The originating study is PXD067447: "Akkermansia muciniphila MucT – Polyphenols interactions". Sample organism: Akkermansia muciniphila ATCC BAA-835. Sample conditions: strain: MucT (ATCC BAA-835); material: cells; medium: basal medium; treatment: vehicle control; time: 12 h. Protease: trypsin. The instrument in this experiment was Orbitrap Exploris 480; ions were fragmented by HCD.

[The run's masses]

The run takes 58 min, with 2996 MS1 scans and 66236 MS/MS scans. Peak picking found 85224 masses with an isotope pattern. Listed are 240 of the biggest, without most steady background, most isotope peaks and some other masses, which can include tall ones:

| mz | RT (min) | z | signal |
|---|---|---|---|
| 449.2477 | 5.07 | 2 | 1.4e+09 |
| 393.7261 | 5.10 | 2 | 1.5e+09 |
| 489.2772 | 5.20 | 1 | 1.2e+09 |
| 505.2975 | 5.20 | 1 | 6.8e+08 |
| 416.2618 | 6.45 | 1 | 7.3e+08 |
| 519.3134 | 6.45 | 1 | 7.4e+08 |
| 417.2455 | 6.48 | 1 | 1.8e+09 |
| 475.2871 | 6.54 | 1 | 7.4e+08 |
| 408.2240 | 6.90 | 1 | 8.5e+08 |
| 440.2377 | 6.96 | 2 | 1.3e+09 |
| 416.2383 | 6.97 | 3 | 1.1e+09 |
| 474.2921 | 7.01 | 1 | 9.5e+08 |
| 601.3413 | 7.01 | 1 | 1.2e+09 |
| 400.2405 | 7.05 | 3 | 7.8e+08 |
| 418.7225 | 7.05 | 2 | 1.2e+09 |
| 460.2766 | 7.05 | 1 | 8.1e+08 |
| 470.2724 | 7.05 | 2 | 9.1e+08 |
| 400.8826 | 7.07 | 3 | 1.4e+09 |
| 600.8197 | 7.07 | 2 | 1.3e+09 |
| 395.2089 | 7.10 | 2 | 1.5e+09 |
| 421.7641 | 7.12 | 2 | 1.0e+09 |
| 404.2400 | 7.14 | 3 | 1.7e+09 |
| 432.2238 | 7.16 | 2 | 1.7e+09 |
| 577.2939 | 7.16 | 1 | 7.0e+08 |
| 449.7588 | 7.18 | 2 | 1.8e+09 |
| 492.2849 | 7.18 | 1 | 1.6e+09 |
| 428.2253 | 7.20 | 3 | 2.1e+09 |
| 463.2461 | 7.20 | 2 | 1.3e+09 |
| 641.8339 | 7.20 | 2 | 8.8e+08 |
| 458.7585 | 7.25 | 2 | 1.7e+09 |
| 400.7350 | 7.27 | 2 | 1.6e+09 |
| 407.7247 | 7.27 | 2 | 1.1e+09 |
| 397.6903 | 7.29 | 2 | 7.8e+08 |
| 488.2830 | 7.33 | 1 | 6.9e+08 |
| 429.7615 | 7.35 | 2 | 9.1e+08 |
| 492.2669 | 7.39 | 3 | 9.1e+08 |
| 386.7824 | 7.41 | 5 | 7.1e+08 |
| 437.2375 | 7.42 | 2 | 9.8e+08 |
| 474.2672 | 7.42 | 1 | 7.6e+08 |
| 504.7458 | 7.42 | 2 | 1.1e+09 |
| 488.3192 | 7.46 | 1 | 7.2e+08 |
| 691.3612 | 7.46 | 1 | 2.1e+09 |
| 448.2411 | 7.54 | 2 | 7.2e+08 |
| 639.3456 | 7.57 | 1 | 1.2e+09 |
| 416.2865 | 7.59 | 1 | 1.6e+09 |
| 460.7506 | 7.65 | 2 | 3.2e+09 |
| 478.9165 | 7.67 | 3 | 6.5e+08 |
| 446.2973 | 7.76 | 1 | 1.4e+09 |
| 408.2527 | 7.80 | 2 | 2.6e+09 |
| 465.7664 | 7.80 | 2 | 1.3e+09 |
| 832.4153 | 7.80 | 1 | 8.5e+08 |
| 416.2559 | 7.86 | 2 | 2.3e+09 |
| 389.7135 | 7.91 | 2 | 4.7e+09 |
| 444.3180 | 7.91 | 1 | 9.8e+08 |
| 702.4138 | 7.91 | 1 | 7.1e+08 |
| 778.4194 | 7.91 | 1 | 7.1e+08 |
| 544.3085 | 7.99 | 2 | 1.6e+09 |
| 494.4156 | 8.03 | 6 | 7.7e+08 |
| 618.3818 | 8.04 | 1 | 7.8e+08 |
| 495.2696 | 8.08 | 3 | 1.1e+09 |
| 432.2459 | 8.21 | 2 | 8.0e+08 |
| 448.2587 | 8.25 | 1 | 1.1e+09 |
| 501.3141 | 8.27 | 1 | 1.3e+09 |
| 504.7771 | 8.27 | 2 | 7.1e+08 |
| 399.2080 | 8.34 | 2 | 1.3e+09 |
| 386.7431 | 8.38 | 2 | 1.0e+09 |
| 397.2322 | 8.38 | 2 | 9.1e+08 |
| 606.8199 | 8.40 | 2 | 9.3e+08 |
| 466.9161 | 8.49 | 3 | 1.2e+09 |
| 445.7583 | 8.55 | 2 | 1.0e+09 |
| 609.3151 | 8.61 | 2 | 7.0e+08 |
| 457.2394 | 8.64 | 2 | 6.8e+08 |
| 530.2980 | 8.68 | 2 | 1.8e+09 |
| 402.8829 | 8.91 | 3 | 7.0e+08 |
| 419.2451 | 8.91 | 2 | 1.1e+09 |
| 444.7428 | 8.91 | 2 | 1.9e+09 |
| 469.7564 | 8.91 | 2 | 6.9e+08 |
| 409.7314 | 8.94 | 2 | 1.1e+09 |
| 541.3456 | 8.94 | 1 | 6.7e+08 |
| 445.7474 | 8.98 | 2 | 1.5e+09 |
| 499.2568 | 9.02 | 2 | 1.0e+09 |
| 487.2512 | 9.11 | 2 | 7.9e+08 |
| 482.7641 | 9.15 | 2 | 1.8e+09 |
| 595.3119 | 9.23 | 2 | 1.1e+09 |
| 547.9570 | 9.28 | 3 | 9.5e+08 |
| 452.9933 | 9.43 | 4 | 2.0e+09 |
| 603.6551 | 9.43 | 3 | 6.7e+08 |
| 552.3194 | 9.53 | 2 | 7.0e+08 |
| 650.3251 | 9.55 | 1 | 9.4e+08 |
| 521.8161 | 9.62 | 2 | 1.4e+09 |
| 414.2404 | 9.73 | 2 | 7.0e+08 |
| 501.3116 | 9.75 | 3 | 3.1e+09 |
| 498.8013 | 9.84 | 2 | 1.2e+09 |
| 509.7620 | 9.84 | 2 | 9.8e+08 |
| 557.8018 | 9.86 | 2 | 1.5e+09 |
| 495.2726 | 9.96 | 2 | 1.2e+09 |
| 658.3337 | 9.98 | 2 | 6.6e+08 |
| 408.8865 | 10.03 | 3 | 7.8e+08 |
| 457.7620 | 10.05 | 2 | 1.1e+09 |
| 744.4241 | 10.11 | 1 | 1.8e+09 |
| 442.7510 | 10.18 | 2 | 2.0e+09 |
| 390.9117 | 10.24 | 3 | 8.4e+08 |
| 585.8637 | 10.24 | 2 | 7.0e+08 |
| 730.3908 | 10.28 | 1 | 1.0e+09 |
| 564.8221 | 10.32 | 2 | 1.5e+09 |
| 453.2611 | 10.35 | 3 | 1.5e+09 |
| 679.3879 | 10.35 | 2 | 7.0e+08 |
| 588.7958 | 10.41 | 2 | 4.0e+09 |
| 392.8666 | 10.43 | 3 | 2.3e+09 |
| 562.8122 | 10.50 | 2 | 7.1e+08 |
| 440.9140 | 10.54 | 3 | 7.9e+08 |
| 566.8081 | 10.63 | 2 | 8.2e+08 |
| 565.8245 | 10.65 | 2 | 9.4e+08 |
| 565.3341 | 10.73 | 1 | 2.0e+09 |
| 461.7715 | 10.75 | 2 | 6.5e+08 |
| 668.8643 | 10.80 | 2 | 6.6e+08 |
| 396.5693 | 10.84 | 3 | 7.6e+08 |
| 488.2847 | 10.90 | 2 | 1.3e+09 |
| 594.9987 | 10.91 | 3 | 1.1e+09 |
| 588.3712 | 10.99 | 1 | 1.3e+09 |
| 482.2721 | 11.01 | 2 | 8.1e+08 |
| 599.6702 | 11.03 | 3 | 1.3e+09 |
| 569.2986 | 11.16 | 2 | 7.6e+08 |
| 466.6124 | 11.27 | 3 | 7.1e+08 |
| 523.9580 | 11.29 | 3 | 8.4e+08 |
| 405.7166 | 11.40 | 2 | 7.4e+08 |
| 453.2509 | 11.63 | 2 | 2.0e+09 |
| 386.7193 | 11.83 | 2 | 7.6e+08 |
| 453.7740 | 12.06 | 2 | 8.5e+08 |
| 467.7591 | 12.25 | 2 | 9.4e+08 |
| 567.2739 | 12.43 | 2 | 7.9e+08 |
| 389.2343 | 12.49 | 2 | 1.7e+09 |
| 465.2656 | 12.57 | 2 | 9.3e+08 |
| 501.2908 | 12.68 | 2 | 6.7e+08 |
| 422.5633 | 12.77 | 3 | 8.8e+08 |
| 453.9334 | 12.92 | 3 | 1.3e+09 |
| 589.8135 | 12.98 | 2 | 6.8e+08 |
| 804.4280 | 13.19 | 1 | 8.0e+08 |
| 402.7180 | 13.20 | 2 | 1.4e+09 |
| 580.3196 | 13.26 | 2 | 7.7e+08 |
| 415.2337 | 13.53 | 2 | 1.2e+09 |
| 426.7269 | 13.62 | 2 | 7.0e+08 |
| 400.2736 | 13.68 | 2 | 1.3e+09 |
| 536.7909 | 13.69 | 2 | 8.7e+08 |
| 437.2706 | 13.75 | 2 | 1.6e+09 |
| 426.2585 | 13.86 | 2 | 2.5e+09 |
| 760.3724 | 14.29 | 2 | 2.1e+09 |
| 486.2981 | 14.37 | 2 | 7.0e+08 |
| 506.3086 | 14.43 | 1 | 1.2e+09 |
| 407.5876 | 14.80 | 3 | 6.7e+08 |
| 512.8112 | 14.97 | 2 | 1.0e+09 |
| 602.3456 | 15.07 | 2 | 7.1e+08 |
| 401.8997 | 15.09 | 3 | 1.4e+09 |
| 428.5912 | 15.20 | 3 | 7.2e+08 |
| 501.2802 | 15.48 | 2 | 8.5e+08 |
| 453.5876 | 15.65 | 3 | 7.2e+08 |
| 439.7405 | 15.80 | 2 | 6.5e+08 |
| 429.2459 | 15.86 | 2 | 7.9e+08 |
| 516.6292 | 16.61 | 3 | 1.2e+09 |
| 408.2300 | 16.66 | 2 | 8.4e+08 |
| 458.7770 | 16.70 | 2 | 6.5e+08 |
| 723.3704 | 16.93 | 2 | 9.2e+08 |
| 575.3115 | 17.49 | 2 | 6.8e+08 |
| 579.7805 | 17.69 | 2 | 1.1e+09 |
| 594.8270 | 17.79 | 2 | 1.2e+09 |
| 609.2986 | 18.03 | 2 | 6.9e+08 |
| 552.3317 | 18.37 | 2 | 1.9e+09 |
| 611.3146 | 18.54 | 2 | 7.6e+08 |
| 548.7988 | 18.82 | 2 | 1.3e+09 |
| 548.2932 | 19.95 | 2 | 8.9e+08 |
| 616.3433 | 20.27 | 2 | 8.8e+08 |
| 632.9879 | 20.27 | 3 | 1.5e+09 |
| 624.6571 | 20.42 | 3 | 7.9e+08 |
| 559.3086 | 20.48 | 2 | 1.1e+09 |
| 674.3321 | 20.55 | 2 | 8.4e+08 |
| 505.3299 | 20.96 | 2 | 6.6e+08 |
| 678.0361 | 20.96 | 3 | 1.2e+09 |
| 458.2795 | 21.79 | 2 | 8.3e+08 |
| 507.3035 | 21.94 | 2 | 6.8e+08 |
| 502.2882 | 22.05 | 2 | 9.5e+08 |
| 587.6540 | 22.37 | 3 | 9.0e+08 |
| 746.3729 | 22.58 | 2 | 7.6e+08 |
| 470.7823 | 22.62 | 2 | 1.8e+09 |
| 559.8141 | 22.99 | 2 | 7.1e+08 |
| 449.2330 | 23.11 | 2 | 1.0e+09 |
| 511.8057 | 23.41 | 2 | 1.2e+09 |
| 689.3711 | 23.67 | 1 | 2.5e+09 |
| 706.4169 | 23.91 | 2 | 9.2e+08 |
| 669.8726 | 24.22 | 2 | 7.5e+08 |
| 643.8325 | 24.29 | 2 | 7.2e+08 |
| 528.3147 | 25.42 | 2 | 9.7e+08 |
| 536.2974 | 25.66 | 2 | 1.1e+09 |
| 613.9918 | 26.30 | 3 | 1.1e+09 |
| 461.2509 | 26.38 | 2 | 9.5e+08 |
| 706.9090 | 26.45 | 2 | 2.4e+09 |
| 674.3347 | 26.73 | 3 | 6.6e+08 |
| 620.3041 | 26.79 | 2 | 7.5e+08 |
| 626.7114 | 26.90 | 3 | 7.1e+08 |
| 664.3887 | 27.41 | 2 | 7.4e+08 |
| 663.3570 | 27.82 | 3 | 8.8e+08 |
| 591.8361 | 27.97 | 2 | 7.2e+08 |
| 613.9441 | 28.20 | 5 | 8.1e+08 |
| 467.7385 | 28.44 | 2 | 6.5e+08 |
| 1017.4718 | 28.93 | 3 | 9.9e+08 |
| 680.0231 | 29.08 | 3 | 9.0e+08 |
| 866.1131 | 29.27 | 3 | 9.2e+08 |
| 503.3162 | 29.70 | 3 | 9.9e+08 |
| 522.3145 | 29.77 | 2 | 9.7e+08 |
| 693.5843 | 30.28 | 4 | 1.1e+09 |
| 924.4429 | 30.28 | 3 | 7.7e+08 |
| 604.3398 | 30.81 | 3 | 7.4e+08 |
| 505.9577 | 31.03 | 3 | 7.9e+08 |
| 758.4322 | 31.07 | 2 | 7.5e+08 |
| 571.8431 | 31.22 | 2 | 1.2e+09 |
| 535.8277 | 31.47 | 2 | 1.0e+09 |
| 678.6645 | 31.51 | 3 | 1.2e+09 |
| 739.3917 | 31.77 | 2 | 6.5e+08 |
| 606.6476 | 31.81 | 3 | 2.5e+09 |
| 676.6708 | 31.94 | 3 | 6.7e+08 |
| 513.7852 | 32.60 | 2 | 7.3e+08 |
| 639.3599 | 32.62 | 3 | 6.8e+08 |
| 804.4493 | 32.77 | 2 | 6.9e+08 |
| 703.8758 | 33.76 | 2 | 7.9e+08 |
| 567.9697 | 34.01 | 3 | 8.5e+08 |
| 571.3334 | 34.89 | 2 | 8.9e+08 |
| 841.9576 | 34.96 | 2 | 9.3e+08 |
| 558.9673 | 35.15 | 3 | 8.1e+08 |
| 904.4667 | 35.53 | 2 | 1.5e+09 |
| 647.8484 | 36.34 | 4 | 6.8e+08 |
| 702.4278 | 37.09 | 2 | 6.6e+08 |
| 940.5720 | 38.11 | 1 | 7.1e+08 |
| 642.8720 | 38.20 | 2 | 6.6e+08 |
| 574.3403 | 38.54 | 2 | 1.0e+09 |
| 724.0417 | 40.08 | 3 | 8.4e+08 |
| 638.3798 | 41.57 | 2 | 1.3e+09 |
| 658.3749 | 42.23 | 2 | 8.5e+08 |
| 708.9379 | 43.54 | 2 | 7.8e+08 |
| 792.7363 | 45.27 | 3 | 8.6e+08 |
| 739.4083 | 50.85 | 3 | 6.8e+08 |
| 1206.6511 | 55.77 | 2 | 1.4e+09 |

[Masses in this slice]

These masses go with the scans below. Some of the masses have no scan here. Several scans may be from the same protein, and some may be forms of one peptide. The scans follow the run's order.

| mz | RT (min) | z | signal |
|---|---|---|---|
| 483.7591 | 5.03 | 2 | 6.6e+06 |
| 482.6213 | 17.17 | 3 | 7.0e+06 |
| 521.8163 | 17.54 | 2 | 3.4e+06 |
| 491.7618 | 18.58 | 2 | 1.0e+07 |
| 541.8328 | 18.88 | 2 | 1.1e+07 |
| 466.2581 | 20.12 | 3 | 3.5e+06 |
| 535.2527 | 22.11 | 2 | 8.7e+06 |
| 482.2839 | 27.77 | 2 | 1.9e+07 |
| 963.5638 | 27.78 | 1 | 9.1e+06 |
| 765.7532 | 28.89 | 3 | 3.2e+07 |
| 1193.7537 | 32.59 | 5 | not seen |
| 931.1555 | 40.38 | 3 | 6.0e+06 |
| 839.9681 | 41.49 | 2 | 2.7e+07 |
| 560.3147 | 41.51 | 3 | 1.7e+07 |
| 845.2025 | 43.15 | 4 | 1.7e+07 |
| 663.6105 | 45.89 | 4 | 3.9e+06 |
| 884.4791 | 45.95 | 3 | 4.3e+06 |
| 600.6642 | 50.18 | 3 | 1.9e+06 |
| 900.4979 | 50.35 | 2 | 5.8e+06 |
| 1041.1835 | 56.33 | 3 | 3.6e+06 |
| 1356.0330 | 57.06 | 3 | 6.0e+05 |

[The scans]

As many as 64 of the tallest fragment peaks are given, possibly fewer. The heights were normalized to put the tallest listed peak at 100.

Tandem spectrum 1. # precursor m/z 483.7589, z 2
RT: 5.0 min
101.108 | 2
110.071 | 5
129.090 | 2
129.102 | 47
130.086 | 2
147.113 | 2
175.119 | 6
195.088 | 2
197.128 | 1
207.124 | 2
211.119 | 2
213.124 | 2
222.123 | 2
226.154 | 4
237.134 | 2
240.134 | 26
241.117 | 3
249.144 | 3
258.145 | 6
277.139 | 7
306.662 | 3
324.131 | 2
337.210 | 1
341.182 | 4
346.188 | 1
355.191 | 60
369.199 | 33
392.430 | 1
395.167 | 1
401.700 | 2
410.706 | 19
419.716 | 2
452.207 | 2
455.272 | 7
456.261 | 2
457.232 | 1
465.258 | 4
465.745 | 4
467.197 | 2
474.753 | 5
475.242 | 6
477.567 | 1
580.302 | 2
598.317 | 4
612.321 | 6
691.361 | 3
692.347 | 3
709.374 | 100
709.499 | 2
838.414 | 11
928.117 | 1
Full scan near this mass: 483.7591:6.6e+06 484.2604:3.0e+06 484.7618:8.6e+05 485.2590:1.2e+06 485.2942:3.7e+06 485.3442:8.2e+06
Leading candidate: KEPKDHGR [high, 99%]
Source protein: Orotate phosphoribosyltransferase (pyrE, B2UPP1)
Fragment ions: y(1) = 175.119; y(3) = 369.199; y(5) = 612.321; y(5)^2 = 306.662; y(6) = 709.374; y(7) = 838.414; y(7)^2 = 419.716; b(2) = 258.145; b(3) = 355.191; b(5) = 598.317; y(4)-NH3 = 467.197; y(6)-H2O = 691.361; y(6)-NH3 = 692.347; y(6)-H2O^2 = 346.188; y(7)-H2O^2 = 410.706; b(2)-H2O = 240.134; b(2)-NH3 = 241.117; b(5)-H2O = 580.302; a(1) = 101.108; parent-H2O^2 = 474.753; parent-NH3^2 = 475.242; internal-HG = 195.088; internal-PK = 226.154; internal-PKD = 341.182; imm(H) = 110.071

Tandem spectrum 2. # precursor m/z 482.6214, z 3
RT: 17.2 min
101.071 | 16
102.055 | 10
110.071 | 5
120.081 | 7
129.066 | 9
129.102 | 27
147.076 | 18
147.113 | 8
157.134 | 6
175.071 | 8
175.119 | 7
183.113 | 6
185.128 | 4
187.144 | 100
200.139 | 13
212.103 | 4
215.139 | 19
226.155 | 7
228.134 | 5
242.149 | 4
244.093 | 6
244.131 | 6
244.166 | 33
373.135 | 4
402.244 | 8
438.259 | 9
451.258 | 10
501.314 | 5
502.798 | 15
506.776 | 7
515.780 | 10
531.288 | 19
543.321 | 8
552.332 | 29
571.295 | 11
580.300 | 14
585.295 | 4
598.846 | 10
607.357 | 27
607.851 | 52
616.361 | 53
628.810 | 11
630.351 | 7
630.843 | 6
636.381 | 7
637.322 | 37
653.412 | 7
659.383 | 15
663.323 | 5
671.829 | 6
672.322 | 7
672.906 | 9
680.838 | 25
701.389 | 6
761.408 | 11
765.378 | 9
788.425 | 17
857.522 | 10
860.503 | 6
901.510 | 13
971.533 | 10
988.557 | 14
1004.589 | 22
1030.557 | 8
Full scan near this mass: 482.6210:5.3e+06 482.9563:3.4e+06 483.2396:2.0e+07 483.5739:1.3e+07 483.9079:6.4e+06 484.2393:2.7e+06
Leading candidate: TLQVFTVRKEPK [high, 99%]
Source protein: Orotate phosphoribosyltransferase (pyrE, B2UPP1)
Fragment ions: y(1) = 147.113; y(2) = 244.166; y(7) = 857.522; y(8) = 1004.589; y(8)^2 = 502.798; y(9)^2 = 552.332; y(10)^2 = 616.361; y(11)^2 = 672.906; b(2) = 215.139; y(1)-H2O = 129.102; y(2)-H2O = 226.155; y(4)-H2O^2 = 242.149; y(9)-H2O^2 = 543.321; y(10)-H2O^2 = 607.357; y(10)-NH3^2 = 607.851; a(2) = 187.144; internal-QV-CO = 200.139; internal-QV = 228.134; imm(Q) = 101.071; imm(E) = 102.055; imm(F) = 120.081
Probable second peptide in the scan: SSNEELEKELNR, 3+, precursor 483.24. Ions: b(2) = 175.071; y(1) = 175.119; y(3) = 402.244; y(4) = 531.288; y(5) = 659.383; y(6) = 788.425; y(7) = 901.510; y(8) = 1030.557

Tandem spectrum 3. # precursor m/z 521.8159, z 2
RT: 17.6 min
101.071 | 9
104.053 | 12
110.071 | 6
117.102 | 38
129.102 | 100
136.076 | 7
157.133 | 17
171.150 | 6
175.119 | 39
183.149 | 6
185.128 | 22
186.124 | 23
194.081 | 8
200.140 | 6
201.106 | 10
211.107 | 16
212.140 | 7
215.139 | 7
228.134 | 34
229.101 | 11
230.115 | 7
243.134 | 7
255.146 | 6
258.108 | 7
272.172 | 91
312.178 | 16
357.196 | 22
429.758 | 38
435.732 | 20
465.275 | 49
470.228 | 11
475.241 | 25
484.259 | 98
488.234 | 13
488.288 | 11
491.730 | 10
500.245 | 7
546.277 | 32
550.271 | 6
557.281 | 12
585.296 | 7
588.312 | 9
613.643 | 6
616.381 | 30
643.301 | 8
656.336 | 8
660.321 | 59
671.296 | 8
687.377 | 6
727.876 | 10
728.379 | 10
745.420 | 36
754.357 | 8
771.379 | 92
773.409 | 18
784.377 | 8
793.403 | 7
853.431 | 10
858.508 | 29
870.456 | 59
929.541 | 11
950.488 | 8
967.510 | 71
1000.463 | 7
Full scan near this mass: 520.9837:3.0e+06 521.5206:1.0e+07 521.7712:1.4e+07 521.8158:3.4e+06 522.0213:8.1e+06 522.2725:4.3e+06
Leading candidate: LALEKEIAR [high, 99%]
Source protein: GntR domain protein (Amuc_1180, B2URC0)
Fragment ions: y(1) = 175.119; y(4) = 488.288; y(5) = 616.381; y(6) = 745.420; y(7) = 858.508; y(7)^2 = 429.758; y(8) = 929.541; y(8)^2 = 465.275; b(2) = 185.128; a(2) = 157.133
Probable second peptide in the scan: VQESGKPMKMPPLNAYHR, 4+, precursor 521.52. Ions: b(2) = 228.134; y(2) = 312.178; y(3) = 475.241; y(4) = 546.277; y(5) = 660.321; y(6) = 773.409; y(7) = 870.456; y(8) = 967.510

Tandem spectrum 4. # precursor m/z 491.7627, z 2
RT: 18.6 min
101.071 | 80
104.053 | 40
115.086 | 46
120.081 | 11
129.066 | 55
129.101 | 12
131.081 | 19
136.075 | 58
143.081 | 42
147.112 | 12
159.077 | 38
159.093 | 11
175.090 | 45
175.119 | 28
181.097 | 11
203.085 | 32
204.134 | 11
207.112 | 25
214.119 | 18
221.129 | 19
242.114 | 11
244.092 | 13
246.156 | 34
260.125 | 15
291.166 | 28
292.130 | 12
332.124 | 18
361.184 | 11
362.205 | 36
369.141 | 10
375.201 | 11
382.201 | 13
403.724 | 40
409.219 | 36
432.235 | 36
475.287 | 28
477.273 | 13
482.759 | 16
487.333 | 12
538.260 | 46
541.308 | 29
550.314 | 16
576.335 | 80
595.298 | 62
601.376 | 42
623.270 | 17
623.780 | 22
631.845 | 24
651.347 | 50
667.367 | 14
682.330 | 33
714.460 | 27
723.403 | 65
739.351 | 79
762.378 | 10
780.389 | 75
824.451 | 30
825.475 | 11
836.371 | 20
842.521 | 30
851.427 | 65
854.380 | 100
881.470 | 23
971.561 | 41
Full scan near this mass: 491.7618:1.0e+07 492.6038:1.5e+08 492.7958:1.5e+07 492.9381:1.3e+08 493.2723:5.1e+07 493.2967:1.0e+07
Leading candidate: TGTFTLASGK [high, 99%]
Source protein: Orotate phosphoribosyltransferase (pyrE, B2UPP1)
Fragment ions: y(1) = 147.112; y(2) = 204.134; y(3) = 291.166; y(4) = 362.205; y(5) = 475.287; y(6) = 576.335; y(7) = 723.403; y(8) = 824.451; y(9) = 881.470; b(2) = 159.077; b(3) = 260.125; y(1)-H2O = 129.101; y(8)-H2O^2 = 403.724; y(9)-H2O^2 = 432.235; b(3)-H2O = 242.114; a(2) = 131.081; parent-H2O^2 = 482.759; imm(F) = 120.081
Probable second peptide in the scan: GADGSWYAR, 2+, precursor 491.72. Ions: b(2) = 129.066; y(1) = 175.119; b(3) = 244.092; y(2) = 246.156; y(3) = 409.219; y(4) = 595.298; y(5) = 682.330; y(6) = 739.351; y(7) = 854.380

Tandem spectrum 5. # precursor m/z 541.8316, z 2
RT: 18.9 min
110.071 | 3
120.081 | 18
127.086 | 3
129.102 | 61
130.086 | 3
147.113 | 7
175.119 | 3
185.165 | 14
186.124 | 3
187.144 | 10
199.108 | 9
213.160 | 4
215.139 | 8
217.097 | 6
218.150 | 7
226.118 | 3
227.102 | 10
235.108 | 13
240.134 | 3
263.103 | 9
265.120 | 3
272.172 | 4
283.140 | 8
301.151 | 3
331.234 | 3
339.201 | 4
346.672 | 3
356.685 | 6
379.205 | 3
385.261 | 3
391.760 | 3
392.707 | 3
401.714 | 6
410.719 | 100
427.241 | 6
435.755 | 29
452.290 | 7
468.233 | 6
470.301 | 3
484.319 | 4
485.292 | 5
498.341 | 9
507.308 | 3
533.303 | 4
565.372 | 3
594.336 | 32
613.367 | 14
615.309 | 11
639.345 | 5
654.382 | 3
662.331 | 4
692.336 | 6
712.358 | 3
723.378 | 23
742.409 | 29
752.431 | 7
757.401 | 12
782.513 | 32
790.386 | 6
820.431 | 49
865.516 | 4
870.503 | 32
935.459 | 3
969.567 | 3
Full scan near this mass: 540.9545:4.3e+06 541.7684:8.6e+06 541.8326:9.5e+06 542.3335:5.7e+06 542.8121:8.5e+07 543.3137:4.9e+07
Leading candidate: LVKEDILPR [high, 99%]
Source protein: Orotate phosphoribosyltransferase (pyrE, B2UPP1)
Fragment ions: y(1) = 175.119; y(2) = 272.172; y(3) = 385.261; y(4) = 498.341; y(5) = 613.367; y(6) = 742.409; y(7) = 870.503; y(7)^2 = 435.755; y(8) = 969.567; y(8)^2 = 485.292; b(2) = 213.160; b(4) = 470.301; y(7)-NH3^2 = 427.241; b(4)-H2O = 452.290; a(2) = 185.165
Probable second peptide in the scan: FDPESFRGK, 2+, precursor 541.77. Ions: y(1) = 147.113; b(2) = 263.103; y(4) = 507.308; y(5) = 594.336; y(6) = 723.378; y(7) = 820.431; y(8) = 935.459

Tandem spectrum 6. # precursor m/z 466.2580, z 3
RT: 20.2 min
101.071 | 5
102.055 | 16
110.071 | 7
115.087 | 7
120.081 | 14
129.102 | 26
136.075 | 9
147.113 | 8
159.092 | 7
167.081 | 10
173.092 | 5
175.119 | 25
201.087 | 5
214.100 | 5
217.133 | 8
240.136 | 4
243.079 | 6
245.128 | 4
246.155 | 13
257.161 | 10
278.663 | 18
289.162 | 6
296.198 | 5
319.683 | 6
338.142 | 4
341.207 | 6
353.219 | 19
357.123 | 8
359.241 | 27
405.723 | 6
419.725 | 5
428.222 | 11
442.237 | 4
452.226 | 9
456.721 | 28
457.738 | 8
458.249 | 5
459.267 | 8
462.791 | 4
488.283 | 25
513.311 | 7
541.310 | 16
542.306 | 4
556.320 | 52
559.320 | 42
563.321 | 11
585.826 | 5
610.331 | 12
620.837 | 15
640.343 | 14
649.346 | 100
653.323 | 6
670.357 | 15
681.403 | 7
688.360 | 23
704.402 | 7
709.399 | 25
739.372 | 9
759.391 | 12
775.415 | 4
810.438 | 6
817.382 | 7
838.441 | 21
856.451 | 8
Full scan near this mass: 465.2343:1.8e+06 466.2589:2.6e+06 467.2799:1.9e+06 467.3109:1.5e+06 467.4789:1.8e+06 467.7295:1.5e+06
Leading candidate: VGDRIPAEAELAR [high, 99%]
Source protein: GntR domain protein (Amuc_1180, B2URC0)
Fragment ions: y(1) = 175.119; y(2) = 246.155; y(3) = 359.241; y(4) = 488.283; y(5) = 559.320; y(6) = 688.360; y(7) = 759.391; y(8) = 856.451; y(10)^2 = 563.321; y(11)^2 = 620.837; y(12)^2 = 649.346; b(4) = 428.222; b(5) = 541.310; b(6)^2 = 319.683; b(7) = 709.399; b(8) = 838.441; b(8)^2 = 419.725; y(6)-H2O = 670.357; y(12)-H2O^2 = 640.343; a(2) = 129.102; a(5) = 513.311; a(7) = 681.403; internal-AE-CO = 173.092; internal-AE = 201.087; internal-GDRI = 442.237; imm(E) = 102.055

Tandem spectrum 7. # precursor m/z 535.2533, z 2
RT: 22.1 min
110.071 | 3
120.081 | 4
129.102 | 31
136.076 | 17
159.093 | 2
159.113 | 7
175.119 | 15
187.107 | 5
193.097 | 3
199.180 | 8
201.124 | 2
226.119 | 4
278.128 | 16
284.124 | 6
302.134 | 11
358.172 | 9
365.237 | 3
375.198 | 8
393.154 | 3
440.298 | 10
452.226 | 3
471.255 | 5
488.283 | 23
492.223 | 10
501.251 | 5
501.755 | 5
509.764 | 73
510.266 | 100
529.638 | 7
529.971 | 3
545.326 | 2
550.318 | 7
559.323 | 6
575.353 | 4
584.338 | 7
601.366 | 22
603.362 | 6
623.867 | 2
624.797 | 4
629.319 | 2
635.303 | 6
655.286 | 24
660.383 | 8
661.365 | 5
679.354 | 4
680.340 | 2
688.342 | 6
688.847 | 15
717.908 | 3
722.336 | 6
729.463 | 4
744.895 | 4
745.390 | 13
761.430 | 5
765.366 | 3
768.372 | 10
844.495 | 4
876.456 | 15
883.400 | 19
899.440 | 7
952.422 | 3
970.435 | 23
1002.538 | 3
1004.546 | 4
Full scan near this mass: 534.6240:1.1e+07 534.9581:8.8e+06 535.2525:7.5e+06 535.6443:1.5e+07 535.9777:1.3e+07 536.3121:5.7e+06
Leading candidate: VSDLYVDCR [high, 99%]
Source protein: Orotate phosphoribosyltransferase (pyrE, B2UPP1)
Fragment ions: y(1) = 175.119; y(2) = 278.128; y(3) = 393.154; y(4) = 492.223; y(5) = 655.286; y(6) = 768.372; y(7) = 883.400; y(8) = 970.435; b(2) = 187.107; b(3) = 302.134; y(8)-H2O = 952.422; b(3)-H2O = 284.124; a(2) = 159.113; imm(Y) = 136.076

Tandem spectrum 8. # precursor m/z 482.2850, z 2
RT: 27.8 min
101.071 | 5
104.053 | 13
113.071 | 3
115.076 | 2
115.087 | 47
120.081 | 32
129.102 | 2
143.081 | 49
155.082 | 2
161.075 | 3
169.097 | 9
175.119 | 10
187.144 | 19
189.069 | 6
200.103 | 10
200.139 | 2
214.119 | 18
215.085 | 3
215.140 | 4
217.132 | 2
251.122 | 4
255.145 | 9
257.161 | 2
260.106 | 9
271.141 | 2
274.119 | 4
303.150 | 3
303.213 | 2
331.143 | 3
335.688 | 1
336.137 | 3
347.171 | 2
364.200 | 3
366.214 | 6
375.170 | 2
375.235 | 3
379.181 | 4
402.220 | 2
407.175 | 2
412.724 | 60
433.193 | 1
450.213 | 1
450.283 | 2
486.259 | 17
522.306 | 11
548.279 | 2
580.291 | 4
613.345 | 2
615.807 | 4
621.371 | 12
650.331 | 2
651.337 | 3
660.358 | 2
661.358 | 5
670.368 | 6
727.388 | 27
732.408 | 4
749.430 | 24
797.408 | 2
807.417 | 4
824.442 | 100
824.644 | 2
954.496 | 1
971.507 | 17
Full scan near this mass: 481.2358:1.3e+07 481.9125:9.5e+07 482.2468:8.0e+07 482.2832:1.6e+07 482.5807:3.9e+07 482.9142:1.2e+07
Compared with scan 2, the neutral mass is about 482.29 Da lighter. Shared peaks include that scan's b(2). Shifted by that mass: that scan's y(7) to 375.235 (y(3) here), y(8) to 522.306 (y(4) here).
Leading candidate: TLQVFTVR [high, 99%]
Source protein: Orotate phosphoribosyltransferase (pyrE, B2UPP1)
Fragment ions: y(1) = 175.119; y(3) = 375.235; y(4) = 522.306; y(5) = 621.371; y(6) = 749.430; b(2) = 215.140; y(2)-NH3 = 257.161; y(6)-NH3 = 732.408; y(6)-H2O^2 = 366.214; a(2) = 187.144; imm(Q) = 101.071; imm(F) = 120.081
Probable second peptide in the scan: AAAAGMFPGGYFKR, 3+, precursor 481.91. Ions: b(2) = 143.081; b(3) = 214.119; y(2) = 303.213; y(3) = 450.283; y(4) = 613.345; y(5) = 670.368; y(6) = 727.388; y(7) = 824.442; y(8) = 971.507

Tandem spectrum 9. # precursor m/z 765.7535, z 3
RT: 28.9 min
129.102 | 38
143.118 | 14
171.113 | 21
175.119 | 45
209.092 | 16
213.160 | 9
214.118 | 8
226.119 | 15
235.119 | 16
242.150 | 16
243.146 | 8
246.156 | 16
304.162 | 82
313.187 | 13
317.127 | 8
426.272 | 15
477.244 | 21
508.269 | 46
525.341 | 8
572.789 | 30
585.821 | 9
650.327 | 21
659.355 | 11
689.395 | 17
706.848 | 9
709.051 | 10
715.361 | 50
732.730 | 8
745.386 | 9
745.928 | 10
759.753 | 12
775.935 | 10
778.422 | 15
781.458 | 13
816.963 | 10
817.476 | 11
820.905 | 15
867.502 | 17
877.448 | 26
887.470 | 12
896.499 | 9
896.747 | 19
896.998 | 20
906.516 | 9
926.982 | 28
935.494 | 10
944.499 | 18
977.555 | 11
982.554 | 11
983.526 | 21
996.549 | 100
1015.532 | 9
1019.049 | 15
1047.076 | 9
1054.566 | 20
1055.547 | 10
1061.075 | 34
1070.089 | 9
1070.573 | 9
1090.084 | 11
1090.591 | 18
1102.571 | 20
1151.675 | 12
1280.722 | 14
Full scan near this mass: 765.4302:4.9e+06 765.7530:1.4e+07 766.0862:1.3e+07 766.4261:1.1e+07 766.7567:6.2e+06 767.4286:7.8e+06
Leading candidate: VAAALVLLDREEGGRQAIEER [high, 99%]
Source protein: Orotate phosphoribosyltransferase (pyrE, B2UPP1)
Fragment ions: y(1) = 175.119; y(2) = 304.162; y(6) = 745.386; y(9) = 1015.532; y(9)^2 = 508.269; y(10)^2 = 572.789; y(12)^2 = 715.361; y(16)^2 = 935.494; y(19)^3 = 709.051; y(20)^3 = 732.730; b(2) = 171.113; b(3) = 242.150; b(4) = 313.187; b(5) = 426.272; b(6) = 525.341; b(11) = 1151.675; b(12) = 1280.722; b(15)^2 = 775.935; b(19)^2 = 996.549; b(20)^2 = 1061.075; y(12)-NH3^2 = 706.848; y(14)-NH3^2 = 820.905; y(15)-NH3^2 = 877.448; y(16)-NH3^2 = 926.982; y(17)-NH3^2 = 983.526; y(18)-NH3^2 = 1019.049; y(19)-NH3^2 = 1054.566; y(20)-NH3^2 = 1090.084; a(2) = 143.118; parent-H2O^3 = 759.753; internal-LV = 213.160; internal-AAA = 214.118; y(20)-NH3^2 isotope = 1090.591
Probable second peptide in the scan: NKPHVNVGTIGHVDHGKTSLTAAITSVLAKKGFAEAR, 5+, precursor 765.82. Ions: b(2) = 243.146; y(2) = 246.156; y(6) = 650.327; y(7) = 778.422; y(8) = 906.516; y(9) = 977.555

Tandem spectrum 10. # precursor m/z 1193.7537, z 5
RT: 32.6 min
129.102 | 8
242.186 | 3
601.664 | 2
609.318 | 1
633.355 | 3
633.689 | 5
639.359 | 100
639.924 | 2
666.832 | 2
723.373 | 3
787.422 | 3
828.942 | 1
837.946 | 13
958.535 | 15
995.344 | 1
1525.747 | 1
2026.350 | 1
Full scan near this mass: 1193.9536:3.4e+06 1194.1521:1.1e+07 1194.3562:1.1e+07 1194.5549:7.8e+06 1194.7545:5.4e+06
Leading candidate: no confident match

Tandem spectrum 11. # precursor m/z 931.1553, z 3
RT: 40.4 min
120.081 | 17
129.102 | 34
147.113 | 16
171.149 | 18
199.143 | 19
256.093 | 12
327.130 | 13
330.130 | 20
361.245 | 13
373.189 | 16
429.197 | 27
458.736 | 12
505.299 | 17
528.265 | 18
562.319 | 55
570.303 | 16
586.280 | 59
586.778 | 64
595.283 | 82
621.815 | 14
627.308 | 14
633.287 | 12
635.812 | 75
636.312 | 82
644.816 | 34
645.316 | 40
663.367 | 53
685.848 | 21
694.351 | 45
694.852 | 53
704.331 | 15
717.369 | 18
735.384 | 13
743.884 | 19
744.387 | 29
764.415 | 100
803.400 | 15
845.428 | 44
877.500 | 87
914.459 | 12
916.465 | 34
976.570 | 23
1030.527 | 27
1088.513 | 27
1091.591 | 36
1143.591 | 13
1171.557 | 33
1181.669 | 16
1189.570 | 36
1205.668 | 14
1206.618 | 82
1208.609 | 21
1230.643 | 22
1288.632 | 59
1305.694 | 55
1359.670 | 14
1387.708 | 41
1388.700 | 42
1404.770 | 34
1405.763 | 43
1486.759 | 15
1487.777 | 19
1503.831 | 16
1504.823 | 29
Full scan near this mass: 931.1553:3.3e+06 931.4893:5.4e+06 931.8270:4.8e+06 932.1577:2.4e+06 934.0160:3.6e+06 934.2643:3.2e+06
Leading candidate: RIEGNFQAGDTVVVVDDVITTGGSTLK [high, 99%]
Source protein: Orotate phosphoribosyltransferase (pyrE, B2UPP1)
Fragment ions: y(1) = 147.113; y(3) = 361.245; y(5) = 505.299; y(6) = 562.319; y(7) = 663.367; y(8) = 764.415; y(9) = 877.500; y(10) = 976.570; y(11) = 1091.591; y(12) = 1206.618; y(13) = 1305.694; y(14) = 1404.770; y(15) = 1503.831; b(5) = 570.303; b(6) = 717.369; b(7) = 845.428; b(8) = 916.465; b(8)^2 = 458.736; b(10) = 1088.513; b(11) = 1189.570; b(11)^2 = 595.283; b(12) = 1288.632; b(12)^2 = 644.816; b(13) = 1387.708; b(13)^2 = 694.351; b(14) = 1486.759; b(14)^2 = 743.884; y(1)-H2O = 129.102; b(11)-H2O = 1171.557; b(11)-H2O^2 = 586.280; b(11)-NH3^2 = 586.778; b(12)-H2O^2 = 635.812; b(12)-NH3^2 = 636.312; b(13)-NH3^2 = 685.848; internal-VV-CO = 171.149; internal-VV = 199.143; internal-VDD = 330.130; internal-VVDD = 429.197; imm(F) = 120.081; b(12)^2 isotope = 645.316; b(13)^2 isotope = 694.852; b(14)^2 isotope = 744.387; b(13) isotope = 1388.700; y(14) isotope = 1405.763

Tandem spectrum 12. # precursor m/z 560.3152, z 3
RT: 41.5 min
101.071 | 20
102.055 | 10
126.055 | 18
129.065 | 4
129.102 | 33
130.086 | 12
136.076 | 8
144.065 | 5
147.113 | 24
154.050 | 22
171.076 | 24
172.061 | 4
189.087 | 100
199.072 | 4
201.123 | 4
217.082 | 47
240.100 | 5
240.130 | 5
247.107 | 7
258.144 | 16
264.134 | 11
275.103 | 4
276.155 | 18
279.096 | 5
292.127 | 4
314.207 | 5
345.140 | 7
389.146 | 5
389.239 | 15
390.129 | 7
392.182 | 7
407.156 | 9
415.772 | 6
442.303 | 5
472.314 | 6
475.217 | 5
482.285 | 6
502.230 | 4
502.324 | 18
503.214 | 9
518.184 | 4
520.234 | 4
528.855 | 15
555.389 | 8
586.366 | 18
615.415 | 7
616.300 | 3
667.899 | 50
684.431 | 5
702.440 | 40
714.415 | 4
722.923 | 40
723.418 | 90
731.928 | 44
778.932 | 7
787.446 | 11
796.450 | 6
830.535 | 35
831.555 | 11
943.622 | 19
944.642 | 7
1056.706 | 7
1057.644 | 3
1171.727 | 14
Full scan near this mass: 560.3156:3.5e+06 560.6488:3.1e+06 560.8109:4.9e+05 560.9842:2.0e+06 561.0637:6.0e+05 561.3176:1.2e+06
Leading candidate: SEQYDLLKSILLEK [high, 99%]
Source protein: Orotate phosphoribosyltransferase (pyrE, B2UPP1)
Fragment ions: y(1) = 147.113; y(2) = 276.155; y(3) = 389.239; y(4) = 502.324; y(6) = 702.440; y(7) = 830.535; y(7)^2 = 415.772; y(8) = 943.622; y(8)^2 = 472.314; y(9) = 1056.706; y(9)^2 = 528.855; y(10) = 1171.727; y(10)^2 = 586.366; y(11)^2 = 667.899; y(12)^2 = 731.928; y(13)^2 = 796.450; b(2) = 217.082; b(3) = 345.140; y(1)-H2O = 129.102; y(1)-NH3 = 130.086; y(2)-H2O = 258.144; y(6)-H2O = 684.431; y(12)-H2O^2 = 722.923; y(12)-NH3^2 = 723.418; y(13)-H2O^2 = 787.446; b(2)-H2O = 199.072; a(2) = 189.087; internal-SI = 201.123; internal-QY-CO = 264.134; internal-YD = 279.096; internal-QY = 292.127; internal-SIL = 314.207; internal-YDL = 392.182; internal-QYD = 407.156; internal-LLKS = 442.303; imm(Q) = 101.071; imm(E) = 102.055; imm(Y) = 136.076

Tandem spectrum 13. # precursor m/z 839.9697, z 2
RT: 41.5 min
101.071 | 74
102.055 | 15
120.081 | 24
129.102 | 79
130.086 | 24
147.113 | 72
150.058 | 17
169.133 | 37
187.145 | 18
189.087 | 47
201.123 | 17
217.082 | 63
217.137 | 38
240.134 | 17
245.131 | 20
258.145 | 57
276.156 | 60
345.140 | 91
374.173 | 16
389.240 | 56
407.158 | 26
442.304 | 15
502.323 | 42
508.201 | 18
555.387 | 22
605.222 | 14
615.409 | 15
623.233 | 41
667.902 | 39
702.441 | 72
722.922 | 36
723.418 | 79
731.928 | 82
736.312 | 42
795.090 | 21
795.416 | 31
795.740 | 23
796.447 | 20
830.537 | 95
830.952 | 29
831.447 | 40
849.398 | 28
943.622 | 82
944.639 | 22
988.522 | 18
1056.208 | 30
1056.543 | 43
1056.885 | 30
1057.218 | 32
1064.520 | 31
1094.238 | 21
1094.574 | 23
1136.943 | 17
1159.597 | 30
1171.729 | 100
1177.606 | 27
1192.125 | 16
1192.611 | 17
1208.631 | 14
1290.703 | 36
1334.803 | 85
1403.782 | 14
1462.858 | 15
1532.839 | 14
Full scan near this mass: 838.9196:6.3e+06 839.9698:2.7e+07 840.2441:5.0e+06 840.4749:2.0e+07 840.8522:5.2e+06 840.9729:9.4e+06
Same neutral mass as scan 12, at another charge and at about the same time. Recurring here: that scan's y(4), y(6), y(7), y(8), y(10), y(11)^2, y(12)^2 and y(13)^2.
Leading candidate: SEQYDLLKSILLEK [high, 99%]
Source protein: Orotate phosphoribosyltransferase (pyrE, B2UPP1)
Fragment ions: y(1) = 147.113; y(2) = 276.156; y(3) = 389.240; y(4) = 502.323; y(5) = 615.409; y(6) = 702.441; y(7) = 830.537; y(8) = 943.622; y(10) = 1171.729; y(11) = 1334.803; y(11)^2 = 667.902; y(12) = 1462.858; y(12)^2 = 731.928; y(13)^2 = 796.447; b(2) = 217.082; b(3) = 345.140; b(4) = 508.201; b(5) = 623.233; b(6) = 736.312; b(7) = 849.398; b(9) = 1064.520; b(10) = 1177.606; b(11) = 1290.703; b(12) = 1403.782; b(13) = 1532.839; y(1)-H2O = 129.102; y(1)-NH3 = 130.086; y(2)-H2O = 258.145; y(12)-H2O^2 = 722.922; y(12)-NH3^2 = 723.418; b(5)-H2O = 605.222; b(10)-H2O = 1159.597; a(2) = 189.087; parent-H2O^2 = 830.952; parent-NH3^2 = 831.447; internal-SI = 201.123; internal-QYD = 407.158; internal-LLKS = 442.304; imm(Q) = 101.071; imm(E) = 102.055

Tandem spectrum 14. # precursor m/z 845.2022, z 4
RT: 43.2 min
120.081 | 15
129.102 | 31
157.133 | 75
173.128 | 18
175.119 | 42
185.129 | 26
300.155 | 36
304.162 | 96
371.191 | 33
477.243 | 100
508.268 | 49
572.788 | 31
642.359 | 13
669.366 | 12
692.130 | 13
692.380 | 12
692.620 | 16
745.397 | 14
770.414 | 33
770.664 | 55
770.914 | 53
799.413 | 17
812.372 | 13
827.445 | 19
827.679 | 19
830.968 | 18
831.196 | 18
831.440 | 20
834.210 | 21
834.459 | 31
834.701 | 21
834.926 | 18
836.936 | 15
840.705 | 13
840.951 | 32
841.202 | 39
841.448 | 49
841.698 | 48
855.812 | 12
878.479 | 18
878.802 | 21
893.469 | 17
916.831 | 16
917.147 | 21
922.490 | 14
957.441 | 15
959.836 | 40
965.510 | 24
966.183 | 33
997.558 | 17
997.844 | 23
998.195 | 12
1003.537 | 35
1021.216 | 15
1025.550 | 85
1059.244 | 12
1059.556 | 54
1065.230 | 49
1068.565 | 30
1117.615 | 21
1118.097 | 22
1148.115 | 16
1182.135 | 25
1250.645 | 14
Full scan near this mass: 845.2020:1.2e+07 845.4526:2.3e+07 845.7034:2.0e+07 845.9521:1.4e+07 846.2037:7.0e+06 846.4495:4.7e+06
Relative to scan 9, this peptide measures about 1082.54 Da heavier. Recurring here: that scan's y(1), y(2), y(6), y(9)^2 and y(10)^2.
Leading candidate: AIDAIEAEGGRVAAALVLLDREEGGRQAIEER [fairly high, 90%]
Source protein: Orotate phosphoribosyltransferase (pyrE, B2UPP1)
Fragment ions: y(1) = 175.119; y(2) = 304.162; y(6) = 745.397; y(9)^2 = 508.268; y(10)^2 = 572.788; y(12)^3 = 477.243; y(21)^2 = 1148.115; y(24)^3 = 855.812; y(26)^3 = 922.490; y(27)^3 = 965.510; y(29)^4 = 770.414; y(30)^3 = 1065.230; y(31)^4 = 827.445; b(2) = 185.129; b(3) = 300.155; b(4) = 371.191; b(22)^2 = 1117.615; b(23)^2 = 1182.135; b(26)^3 = 878.479; b(30)^3 = 1025.550; b(31)^3 = 1068.565; a(2) = 157.133; parent-H2O^4 = 840.705; parent-NH3^4 = 840.951; y(29)^4 isotope = 770.664; y(29)^4 2nd isotope = 770.914; parent-NH3^4 isotope = 841.202; parent-NH3^4 2nd isotope = 841.448; parent-NH3^4 3rd isotope = 841.698

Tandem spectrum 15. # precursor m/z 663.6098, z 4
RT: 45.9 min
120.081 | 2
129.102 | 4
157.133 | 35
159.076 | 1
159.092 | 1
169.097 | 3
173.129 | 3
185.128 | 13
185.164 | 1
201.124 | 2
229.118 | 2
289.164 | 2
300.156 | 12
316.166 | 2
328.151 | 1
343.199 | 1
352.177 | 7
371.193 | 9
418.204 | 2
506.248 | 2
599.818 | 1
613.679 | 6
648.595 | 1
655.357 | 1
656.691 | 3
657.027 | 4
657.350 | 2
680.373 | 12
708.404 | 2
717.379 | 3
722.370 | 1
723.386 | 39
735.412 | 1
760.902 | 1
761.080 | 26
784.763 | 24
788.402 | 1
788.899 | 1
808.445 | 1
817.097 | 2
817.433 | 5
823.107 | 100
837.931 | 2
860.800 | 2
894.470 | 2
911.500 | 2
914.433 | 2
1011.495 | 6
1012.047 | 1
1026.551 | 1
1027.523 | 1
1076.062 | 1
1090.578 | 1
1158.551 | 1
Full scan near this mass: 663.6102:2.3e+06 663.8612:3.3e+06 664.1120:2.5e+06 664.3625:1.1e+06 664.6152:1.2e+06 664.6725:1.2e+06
Compared with scan 14, this peptide measures about 726.37 Da lighter. Recurring here: scan 14's b(2), b(3) and b(4). Moved by the same mass, divided by the ion's charge: that scan's y(24)^3 to 613.679 (y(18)^3 here), y(26)^3 to 680.373 (y(20)^3 here), y(27)^3 to 723.386 (y(21)^3 here), y(30)^3 to 823.107 (y(24)^3 here).
Leading candidate: AIDAIEAEGGRVAAALVLLDREEGGR [fairly high, 90%]
Source protein: Orotate phosphoribosyltransferase (pyrE, B2UPP1)
Fragment ions: y(3) = 289.164; y(4) = 418.204; y(6)^2 = 352.177; y(14)^2 = 735.412; y(18)^3 = 613.679; y(19)^3 = 656.691; y(20)^3 = 680.373; y(21)^3 = 723.386; y(22)^3 = 761.080; y(23)^3 = 784.763; y(24)^3 = 823.107; y(25)^3 = 860.800; b(2) = 185.128; b(3) = 300.156; b(4) = 371.193; y(8)-NH3 = 914.433; y(9)-H2O = 1026.551; y(9)-NH3 = 1027.523; y(12)-H2O^2 = 655.357; y(18)-NH3^2 = 911.500; y(21)-NH3^2 = 1076.062; a(2) = 157.133; a(4) = 343.199; internal-ID-CO = 201.124; internal-ID = 229.118; y(19)^3 isotope = 657.027

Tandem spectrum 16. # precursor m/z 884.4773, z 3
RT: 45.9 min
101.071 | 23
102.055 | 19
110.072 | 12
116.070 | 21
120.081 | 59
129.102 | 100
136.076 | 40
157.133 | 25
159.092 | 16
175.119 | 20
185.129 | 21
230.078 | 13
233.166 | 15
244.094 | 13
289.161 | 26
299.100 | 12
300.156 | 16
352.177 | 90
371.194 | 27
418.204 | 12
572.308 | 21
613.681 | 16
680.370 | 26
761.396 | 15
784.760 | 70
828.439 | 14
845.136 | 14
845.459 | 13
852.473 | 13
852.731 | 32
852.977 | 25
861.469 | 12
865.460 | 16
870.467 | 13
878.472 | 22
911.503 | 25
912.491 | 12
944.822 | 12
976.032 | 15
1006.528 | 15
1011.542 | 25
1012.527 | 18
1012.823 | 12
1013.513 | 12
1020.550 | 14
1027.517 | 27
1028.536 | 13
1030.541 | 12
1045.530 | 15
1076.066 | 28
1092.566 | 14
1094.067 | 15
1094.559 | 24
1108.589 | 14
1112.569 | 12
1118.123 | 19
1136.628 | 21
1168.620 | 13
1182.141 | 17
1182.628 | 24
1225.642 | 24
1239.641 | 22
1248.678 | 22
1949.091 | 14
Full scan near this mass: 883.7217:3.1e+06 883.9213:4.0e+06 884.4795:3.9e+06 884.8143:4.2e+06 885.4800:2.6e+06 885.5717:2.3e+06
Same neutral mass as scan 15, in a different charge state and at about the same time. The peaks in common include scan 15's b(2), b(3), b(4), y(3), y(4), y(6)^2 and y(23)^3.
Leading candidate: AIDAIEAEGGRVAAALVLLDREEGGR [fairly high, 90%]
Source protein: Orotate phosphoribosyltransferase (pyrE, B2UPP1)
Fragment ions: y(1) = 175.119; y(3) = 289.161; y(4) = 418.204; y(6)^2 = 352.177; y(10)^2 = 572.308; y(23)^3 = 784.760; b(2) = 185.129; b(3) = 300.156; b(4) = 371.194; b(12) = 1182.628; b(20) = 1949.091; b(23)^2 = 1182.141; y(9)-NH3 = 1027.517; y(18)-NH3^2 = 911.503; y(19)-NH3^2 = 976.032; y(20)-NH3^2 = 1011.542; y(21)-NH3^2 = 1076.066; y(24)-NH3^2 = 1225.642; b(18)-NH3^2 = 852.473; b(22)-H2O^2 = 1108.589; a(2) = 157.133; parent-H2O^3 = 878.472; internal-EGG = 244.094; imm(E) = 102.055; b(18)-NH3^2 isotope = 852.977

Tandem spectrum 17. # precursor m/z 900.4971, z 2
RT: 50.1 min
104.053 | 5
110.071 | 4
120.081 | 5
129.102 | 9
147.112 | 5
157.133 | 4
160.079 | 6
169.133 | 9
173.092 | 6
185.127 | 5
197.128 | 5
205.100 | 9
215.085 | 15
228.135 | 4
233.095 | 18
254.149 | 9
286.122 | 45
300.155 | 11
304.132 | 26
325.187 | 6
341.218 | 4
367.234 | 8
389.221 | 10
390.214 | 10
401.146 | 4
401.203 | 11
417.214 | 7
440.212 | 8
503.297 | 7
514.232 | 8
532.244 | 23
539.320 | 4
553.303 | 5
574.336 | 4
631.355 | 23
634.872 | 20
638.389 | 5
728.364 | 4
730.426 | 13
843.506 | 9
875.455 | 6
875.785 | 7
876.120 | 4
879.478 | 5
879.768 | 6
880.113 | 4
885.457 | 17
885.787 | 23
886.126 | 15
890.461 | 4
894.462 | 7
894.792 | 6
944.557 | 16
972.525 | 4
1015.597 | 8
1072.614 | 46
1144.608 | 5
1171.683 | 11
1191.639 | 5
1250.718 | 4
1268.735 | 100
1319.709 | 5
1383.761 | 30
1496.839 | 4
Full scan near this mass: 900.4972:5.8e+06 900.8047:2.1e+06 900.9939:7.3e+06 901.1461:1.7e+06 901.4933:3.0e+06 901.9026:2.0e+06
Leading candidate: MTALDPVGATLVGALGWK [fairly high, 90%]
Source protein: Orotate phosphoribosyltransferase (pyrE, B2UPP1)
Fragment ions: y(1) = 147.112; y(3) = 390.214; y(4) = 503.297; y(5) = 574.336; y(6) = 631.355; y(7) = 730.426; y(8) = 843.506; y(9) = 944.557; y(10) = 1015.597; y(11) = 1072.614; y(12) = 1171.683; y(13) = 1268.735; y(13)^2 = 634.872; y(14) = 1383.761; y(15) = 1496.839; b(2) = 233.095; b(3) = 304.132; b(4) = 417.214; b(5) = 532.244; b(7) = 728.364; y(1)-H2O = 129.102; y(13)-H2O = 1250.718; b(2)-H2O = 215.085; b(3)-H2O = 286.122; b(5)-H2O = 514.232; a(2) = 205.100; a(4) = 389.221; internal-AL-CO = 157.133; internal-PV-CO = 169.133; internal-TA = 173.092; internal-AL = 185.127; internal-PV = 197.128; internal-VGA = 228.135; internal-PVG = 254.149; internal-ALD = 300.155; internal-PVGA = 325.187; internal-LVGA = 341.218; internal-TALD = 401.203; internal-PVGATL = 539.320; imm(M) = 104.053

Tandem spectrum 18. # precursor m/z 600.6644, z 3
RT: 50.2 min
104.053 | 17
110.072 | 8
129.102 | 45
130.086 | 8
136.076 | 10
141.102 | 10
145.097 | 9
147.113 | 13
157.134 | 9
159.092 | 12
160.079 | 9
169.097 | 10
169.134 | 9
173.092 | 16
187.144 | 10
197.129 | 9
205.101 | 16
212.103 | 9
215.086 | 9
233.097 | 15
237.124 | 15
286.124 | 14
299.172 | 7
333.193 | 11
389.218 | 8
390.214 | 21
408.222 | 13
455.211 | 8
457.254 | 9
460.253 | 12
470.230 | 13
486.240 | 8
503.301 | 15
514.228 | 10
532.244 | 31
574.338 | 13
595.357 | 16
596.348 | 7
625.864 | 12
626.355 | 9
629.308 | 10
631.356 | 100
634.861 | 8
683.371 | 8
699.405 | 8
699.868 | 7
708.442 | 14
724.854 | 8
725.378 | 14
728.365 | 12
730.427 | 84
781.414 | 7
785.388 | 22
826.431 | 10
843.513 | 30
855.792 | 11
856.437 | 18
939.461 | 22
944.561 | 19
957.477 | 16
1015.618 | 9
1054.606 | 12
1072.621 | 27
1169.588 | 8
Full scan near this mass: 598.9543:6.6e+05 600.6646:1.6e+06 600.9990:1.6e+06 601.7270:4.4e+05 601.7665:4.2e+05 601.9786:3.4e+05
Same neutral mass as scan 17, in a different charge state and at about the same time. Recurring here: that scan's y(3), y(4), y(5), y(6), y(7), y(8), y(9) and y(11).
Leading candidate: MTALDPVGATLVGALGWK [high, 99%]
Source protein: Orotate phosphoribosyltransferase (pyrE, B2UPP1)
Fragment ions: y(1) = 147.113; y(2) = 333.193; y(3) = 390.214; y(4) = 503.301; y(5) = 574.338; y(6) = 631.356; y(7) = 730.427; y(8) = 843.513; y(9) = 944.561; y(11) = 1072.621; b(2) = 233.097; b(5) = 532.244; b(6) = 629.308; b(7) = 728.365; b(8) = 785.388; b(9) = 856.437; b(10) = 957.477; y(1)-H2O = 129.102; y(1)-NH3 = 130.086; y(11)-H2O = 1054.606; y(13)-H2O^2 = 625.864; y(13)-NH3^2 = 626.355; b(2)-H2O = 215.086; b(3)-H2O = 286.124; b(10)-H2O = 939.461; a(2) = 205.101; internal-TA-CO = 145.097; internal-PV-CO = 169.134; internal-TA = 173.092; internal-PV = 197.129; internal-GALG = 299.172; imm(M) = 104.053; imm(W) = 159.092

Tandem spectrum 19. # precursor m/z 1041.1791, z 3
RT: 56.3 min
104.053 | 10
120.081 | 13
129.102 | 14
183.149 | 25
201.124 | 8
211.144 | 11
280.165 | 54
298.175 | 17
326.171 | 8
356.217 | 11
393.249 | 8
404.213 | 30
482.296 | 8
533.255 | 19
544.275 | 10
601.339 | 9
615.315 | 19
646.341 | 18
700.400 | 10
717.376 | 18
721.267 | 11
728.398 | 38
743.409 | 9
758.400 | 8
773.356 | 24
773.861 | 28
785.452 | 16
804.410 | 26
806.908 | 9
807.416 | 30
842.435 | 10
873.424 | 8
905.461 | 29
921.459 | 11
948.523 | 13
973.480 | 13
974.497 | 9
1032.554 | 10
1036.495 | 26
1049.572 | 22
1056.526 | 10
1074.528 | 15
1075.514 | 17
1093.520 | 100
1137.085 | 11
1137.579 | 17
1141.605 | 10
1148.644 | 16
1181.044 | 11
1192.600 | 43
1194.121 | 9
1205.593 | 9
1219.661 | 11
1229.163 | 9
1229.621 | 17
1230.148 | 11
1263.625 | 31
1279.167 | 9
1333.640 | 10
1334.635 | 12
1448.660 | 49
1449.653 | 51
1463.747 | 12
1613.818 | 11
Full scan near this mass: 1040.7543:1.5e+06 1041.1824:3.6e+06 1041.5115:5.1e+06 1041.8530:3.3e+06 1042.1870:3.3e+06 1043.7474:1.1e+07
Leading candidate: FPEVAAIGGMTMGADPISLAVGMTSALEGAEK [high, 98%]
Source protein: Orotate phosphoribosyltransferase (pyrE, B2UPP1)
Fragment ions: y(4) = 404.213; y(5) = 533.255; y(6) = 646.341; y(7) = 717.376; y(8) = 804.410; y(9) = 905.461; y(10) = 1036.495; y(11) = 1093.520; y(12) = 1192.600; y(13) = 1263.625; y(15) = 1463.747; b(5) = 544.275; b(6) = 615.315; b(7) = 728.398; b(9) = 842.435; b(10) = 973.480; b(11) = 1074.528; b(14) = 1333.640; b(15) = 1448.660; y(1)-H2O = 129.102; y(11)-H2O = 1075.514; y(19)-H2O^2 = 921.459; b(11)-H2O = 1056.526; a(7) = 700.400; internal-PI-CO = 183.149; internal-IS = 201.124; internal-PI = 211.144; internal-PIS-H2O = 280.165; internal-PIS = 298.175; internal-PEV = 326.171; internal-PISLA = 482.296; imm(M) = 104.053; imm(F) = 120.081; b(14) isotope = 1334.635; b(15) isotope = 1449.653

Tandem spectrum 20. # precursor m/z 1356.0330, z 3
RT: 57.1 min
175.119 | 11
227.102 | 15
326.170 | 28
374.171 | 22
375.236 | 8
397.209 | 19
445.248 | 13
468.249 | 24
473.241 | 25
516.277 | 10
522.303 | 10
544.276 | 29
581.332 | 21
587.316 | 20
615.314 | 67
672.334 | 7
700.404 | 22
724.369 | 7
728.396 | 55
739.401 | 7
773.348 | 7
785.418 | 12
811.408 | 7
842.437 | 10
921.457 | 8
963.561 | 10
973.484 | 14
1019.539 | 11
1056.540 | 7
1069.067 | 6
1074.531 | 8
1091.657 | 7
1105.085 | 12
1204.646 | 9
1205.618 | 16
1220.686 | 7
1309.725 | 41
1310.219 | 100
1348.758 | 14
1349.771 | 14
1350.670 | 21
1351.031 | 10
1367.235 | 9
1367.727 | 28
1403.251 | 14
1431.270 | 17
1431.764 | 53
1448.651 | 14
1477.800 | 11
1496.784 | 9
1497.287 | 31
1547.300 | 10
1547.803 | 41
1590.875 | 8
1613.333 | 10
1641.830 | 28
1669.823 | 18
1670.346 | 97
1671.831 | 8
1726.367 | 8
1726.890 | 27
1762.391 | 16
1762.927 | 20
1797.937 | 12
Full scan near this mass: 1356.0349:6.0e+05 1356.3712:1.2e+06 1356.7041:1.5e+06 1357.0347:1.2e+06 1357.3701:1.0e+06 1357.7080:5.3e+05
Compared with scan 19, the neutral mass is about 944.56 Da heavier. The peaks in common include that scan's b(5), b(6), b(7), b(9), b(10), b(11) and b(15). Shifted by that mass: scan 19's y(4) to 1348.758 (y(12) here), y(5) to 1477.800 (y(13) here), y(6) to 1590.875 (y(14) here).
Leading candidate: FPEVAAIGGMTMGADPISLAVGMTSALEGAEKTLQVFTVR [high, 98%]
Source protein: Orotate phosphoribosyltransferase (pyrE, B2UPP1)
Fragment ions: y(1) = 175.119; y(3) = 375.236; y(4) = 522.303; y(8) = 963.561; y(9) = 1091.657; y(10) = 1220.686; y(12) = 1348.758; y(13) = 1477.800; y(13)^2 = 739.401; y(14) = 1590.875; y(19)^2 = 1019.539; y(20)^2 = 1069.067; y(23)^2 = 1204.646; y(25)^2 = 1309.725; y(26)^2 = 1367.235; y(28)^2 = 1431.270; y(29)^2 = 1496.784; y(30)^2 = 1547.300; y(33)^2 = 1669.823; y(34)^2 = 1726.367; b(3) = 374.171; b(4) = 473.241; b(5) = 544.276; b(6) = 615.314; b(7) = 728.396; b(8) = 785.418; b(9) = 842.437; b(10) = 973.484; b(11) = 1074.531; b(15) = 1448.651; a(6) = 587.316; a(7) = 700.404; internal-PEV = 326.170; internal-PEVA = 397.209; internal-PEVAA = 468.249; internal-PEVAAI = 581.332; y(25)^2 isotope = 1310.219; y(12) isotope = 1349.771; y(28)^2 isotope = 1431.764; y(29)^2 isotope = 1497.287

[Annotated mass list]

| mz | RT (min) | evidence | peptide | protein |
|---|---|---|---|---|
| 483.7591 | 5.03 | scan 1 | KEPKDHGR | pyrE |
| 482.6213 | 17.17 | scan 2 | TLQVFTVRKEPK | pyrE |
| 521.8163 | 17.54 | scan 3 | LALEKEIAR | GntR domain protein (B2URC0) |
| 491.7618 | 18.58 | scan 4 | TGTFTLASGK | pyrE |
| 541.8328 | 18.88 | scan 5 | LVKEDILPR | pyrE |
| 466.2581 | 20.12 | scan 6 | VGDRIPAEAELAR | GntR domain protein (B2URC0) |
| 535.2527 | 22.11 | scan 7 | VSDLYVDCR | pyrE |
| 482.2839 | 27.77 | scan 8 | TLQVFTVR | pyrE |
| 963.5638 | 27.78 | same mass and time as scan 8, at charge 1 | TLQVFTVR | pyrE |
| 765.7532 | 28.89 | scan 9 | VAAALVLLDREEGGRQAIEER | pyrE |
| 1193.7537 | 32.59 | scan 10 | no label | - |
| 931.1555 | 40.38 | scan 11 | RIEGNFQAGDTVVVVDDVITTGGSTLK | pyrE |
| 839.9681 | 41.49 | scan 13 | SEQYDLLKSILLEK | pyrE |
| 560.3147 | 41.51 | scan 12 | SEQYDLLKSILLEK | pyrE |
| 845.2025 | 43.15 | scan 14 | AIDAIEAEGGRVAAALVLLDREEGGRQAIEER | pyrE |
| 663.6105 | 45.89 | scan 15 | AIDAIEAEGGRVAAALVLLDREEGGR | pyrE |
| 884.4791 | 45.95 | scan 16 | AIDAIEAEGGRVAAALVLLDREEGGR | pyrE |
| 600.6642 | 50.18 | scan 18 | MTALDPVGATLVGALGWK | pyrE |
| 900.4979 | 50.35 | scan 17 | MTALDPVGATLVGALGWK | pyrE |
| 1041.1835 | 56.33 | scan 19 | FPEVAAIGGMTMGADPISLAVGMTSALEGAEK | pyrE |
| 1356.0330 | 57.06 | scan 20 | FPEVAAIGGMTMGADPISLAVGMTSALEGAEKTLQVFTVR | pyrE |

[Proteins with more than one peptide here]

- Scans 1, 2, 4, 5, 7, 8, 9, 11, 12, 13, 14, 15, 16, 17, 18, 19 and 20: 14 peptides of Orotate phosphoribosyltransferase (pyrE, B2UPP1). These scans cover residues 2-15, 19-112 and 115-173 of its 189 residues.
- Scans 3 and 6: 2 peptides of GntR domain protein (Amuc_1180, B2URC0). These scans cover residues 36-48 and 107-115 of its 231 residues.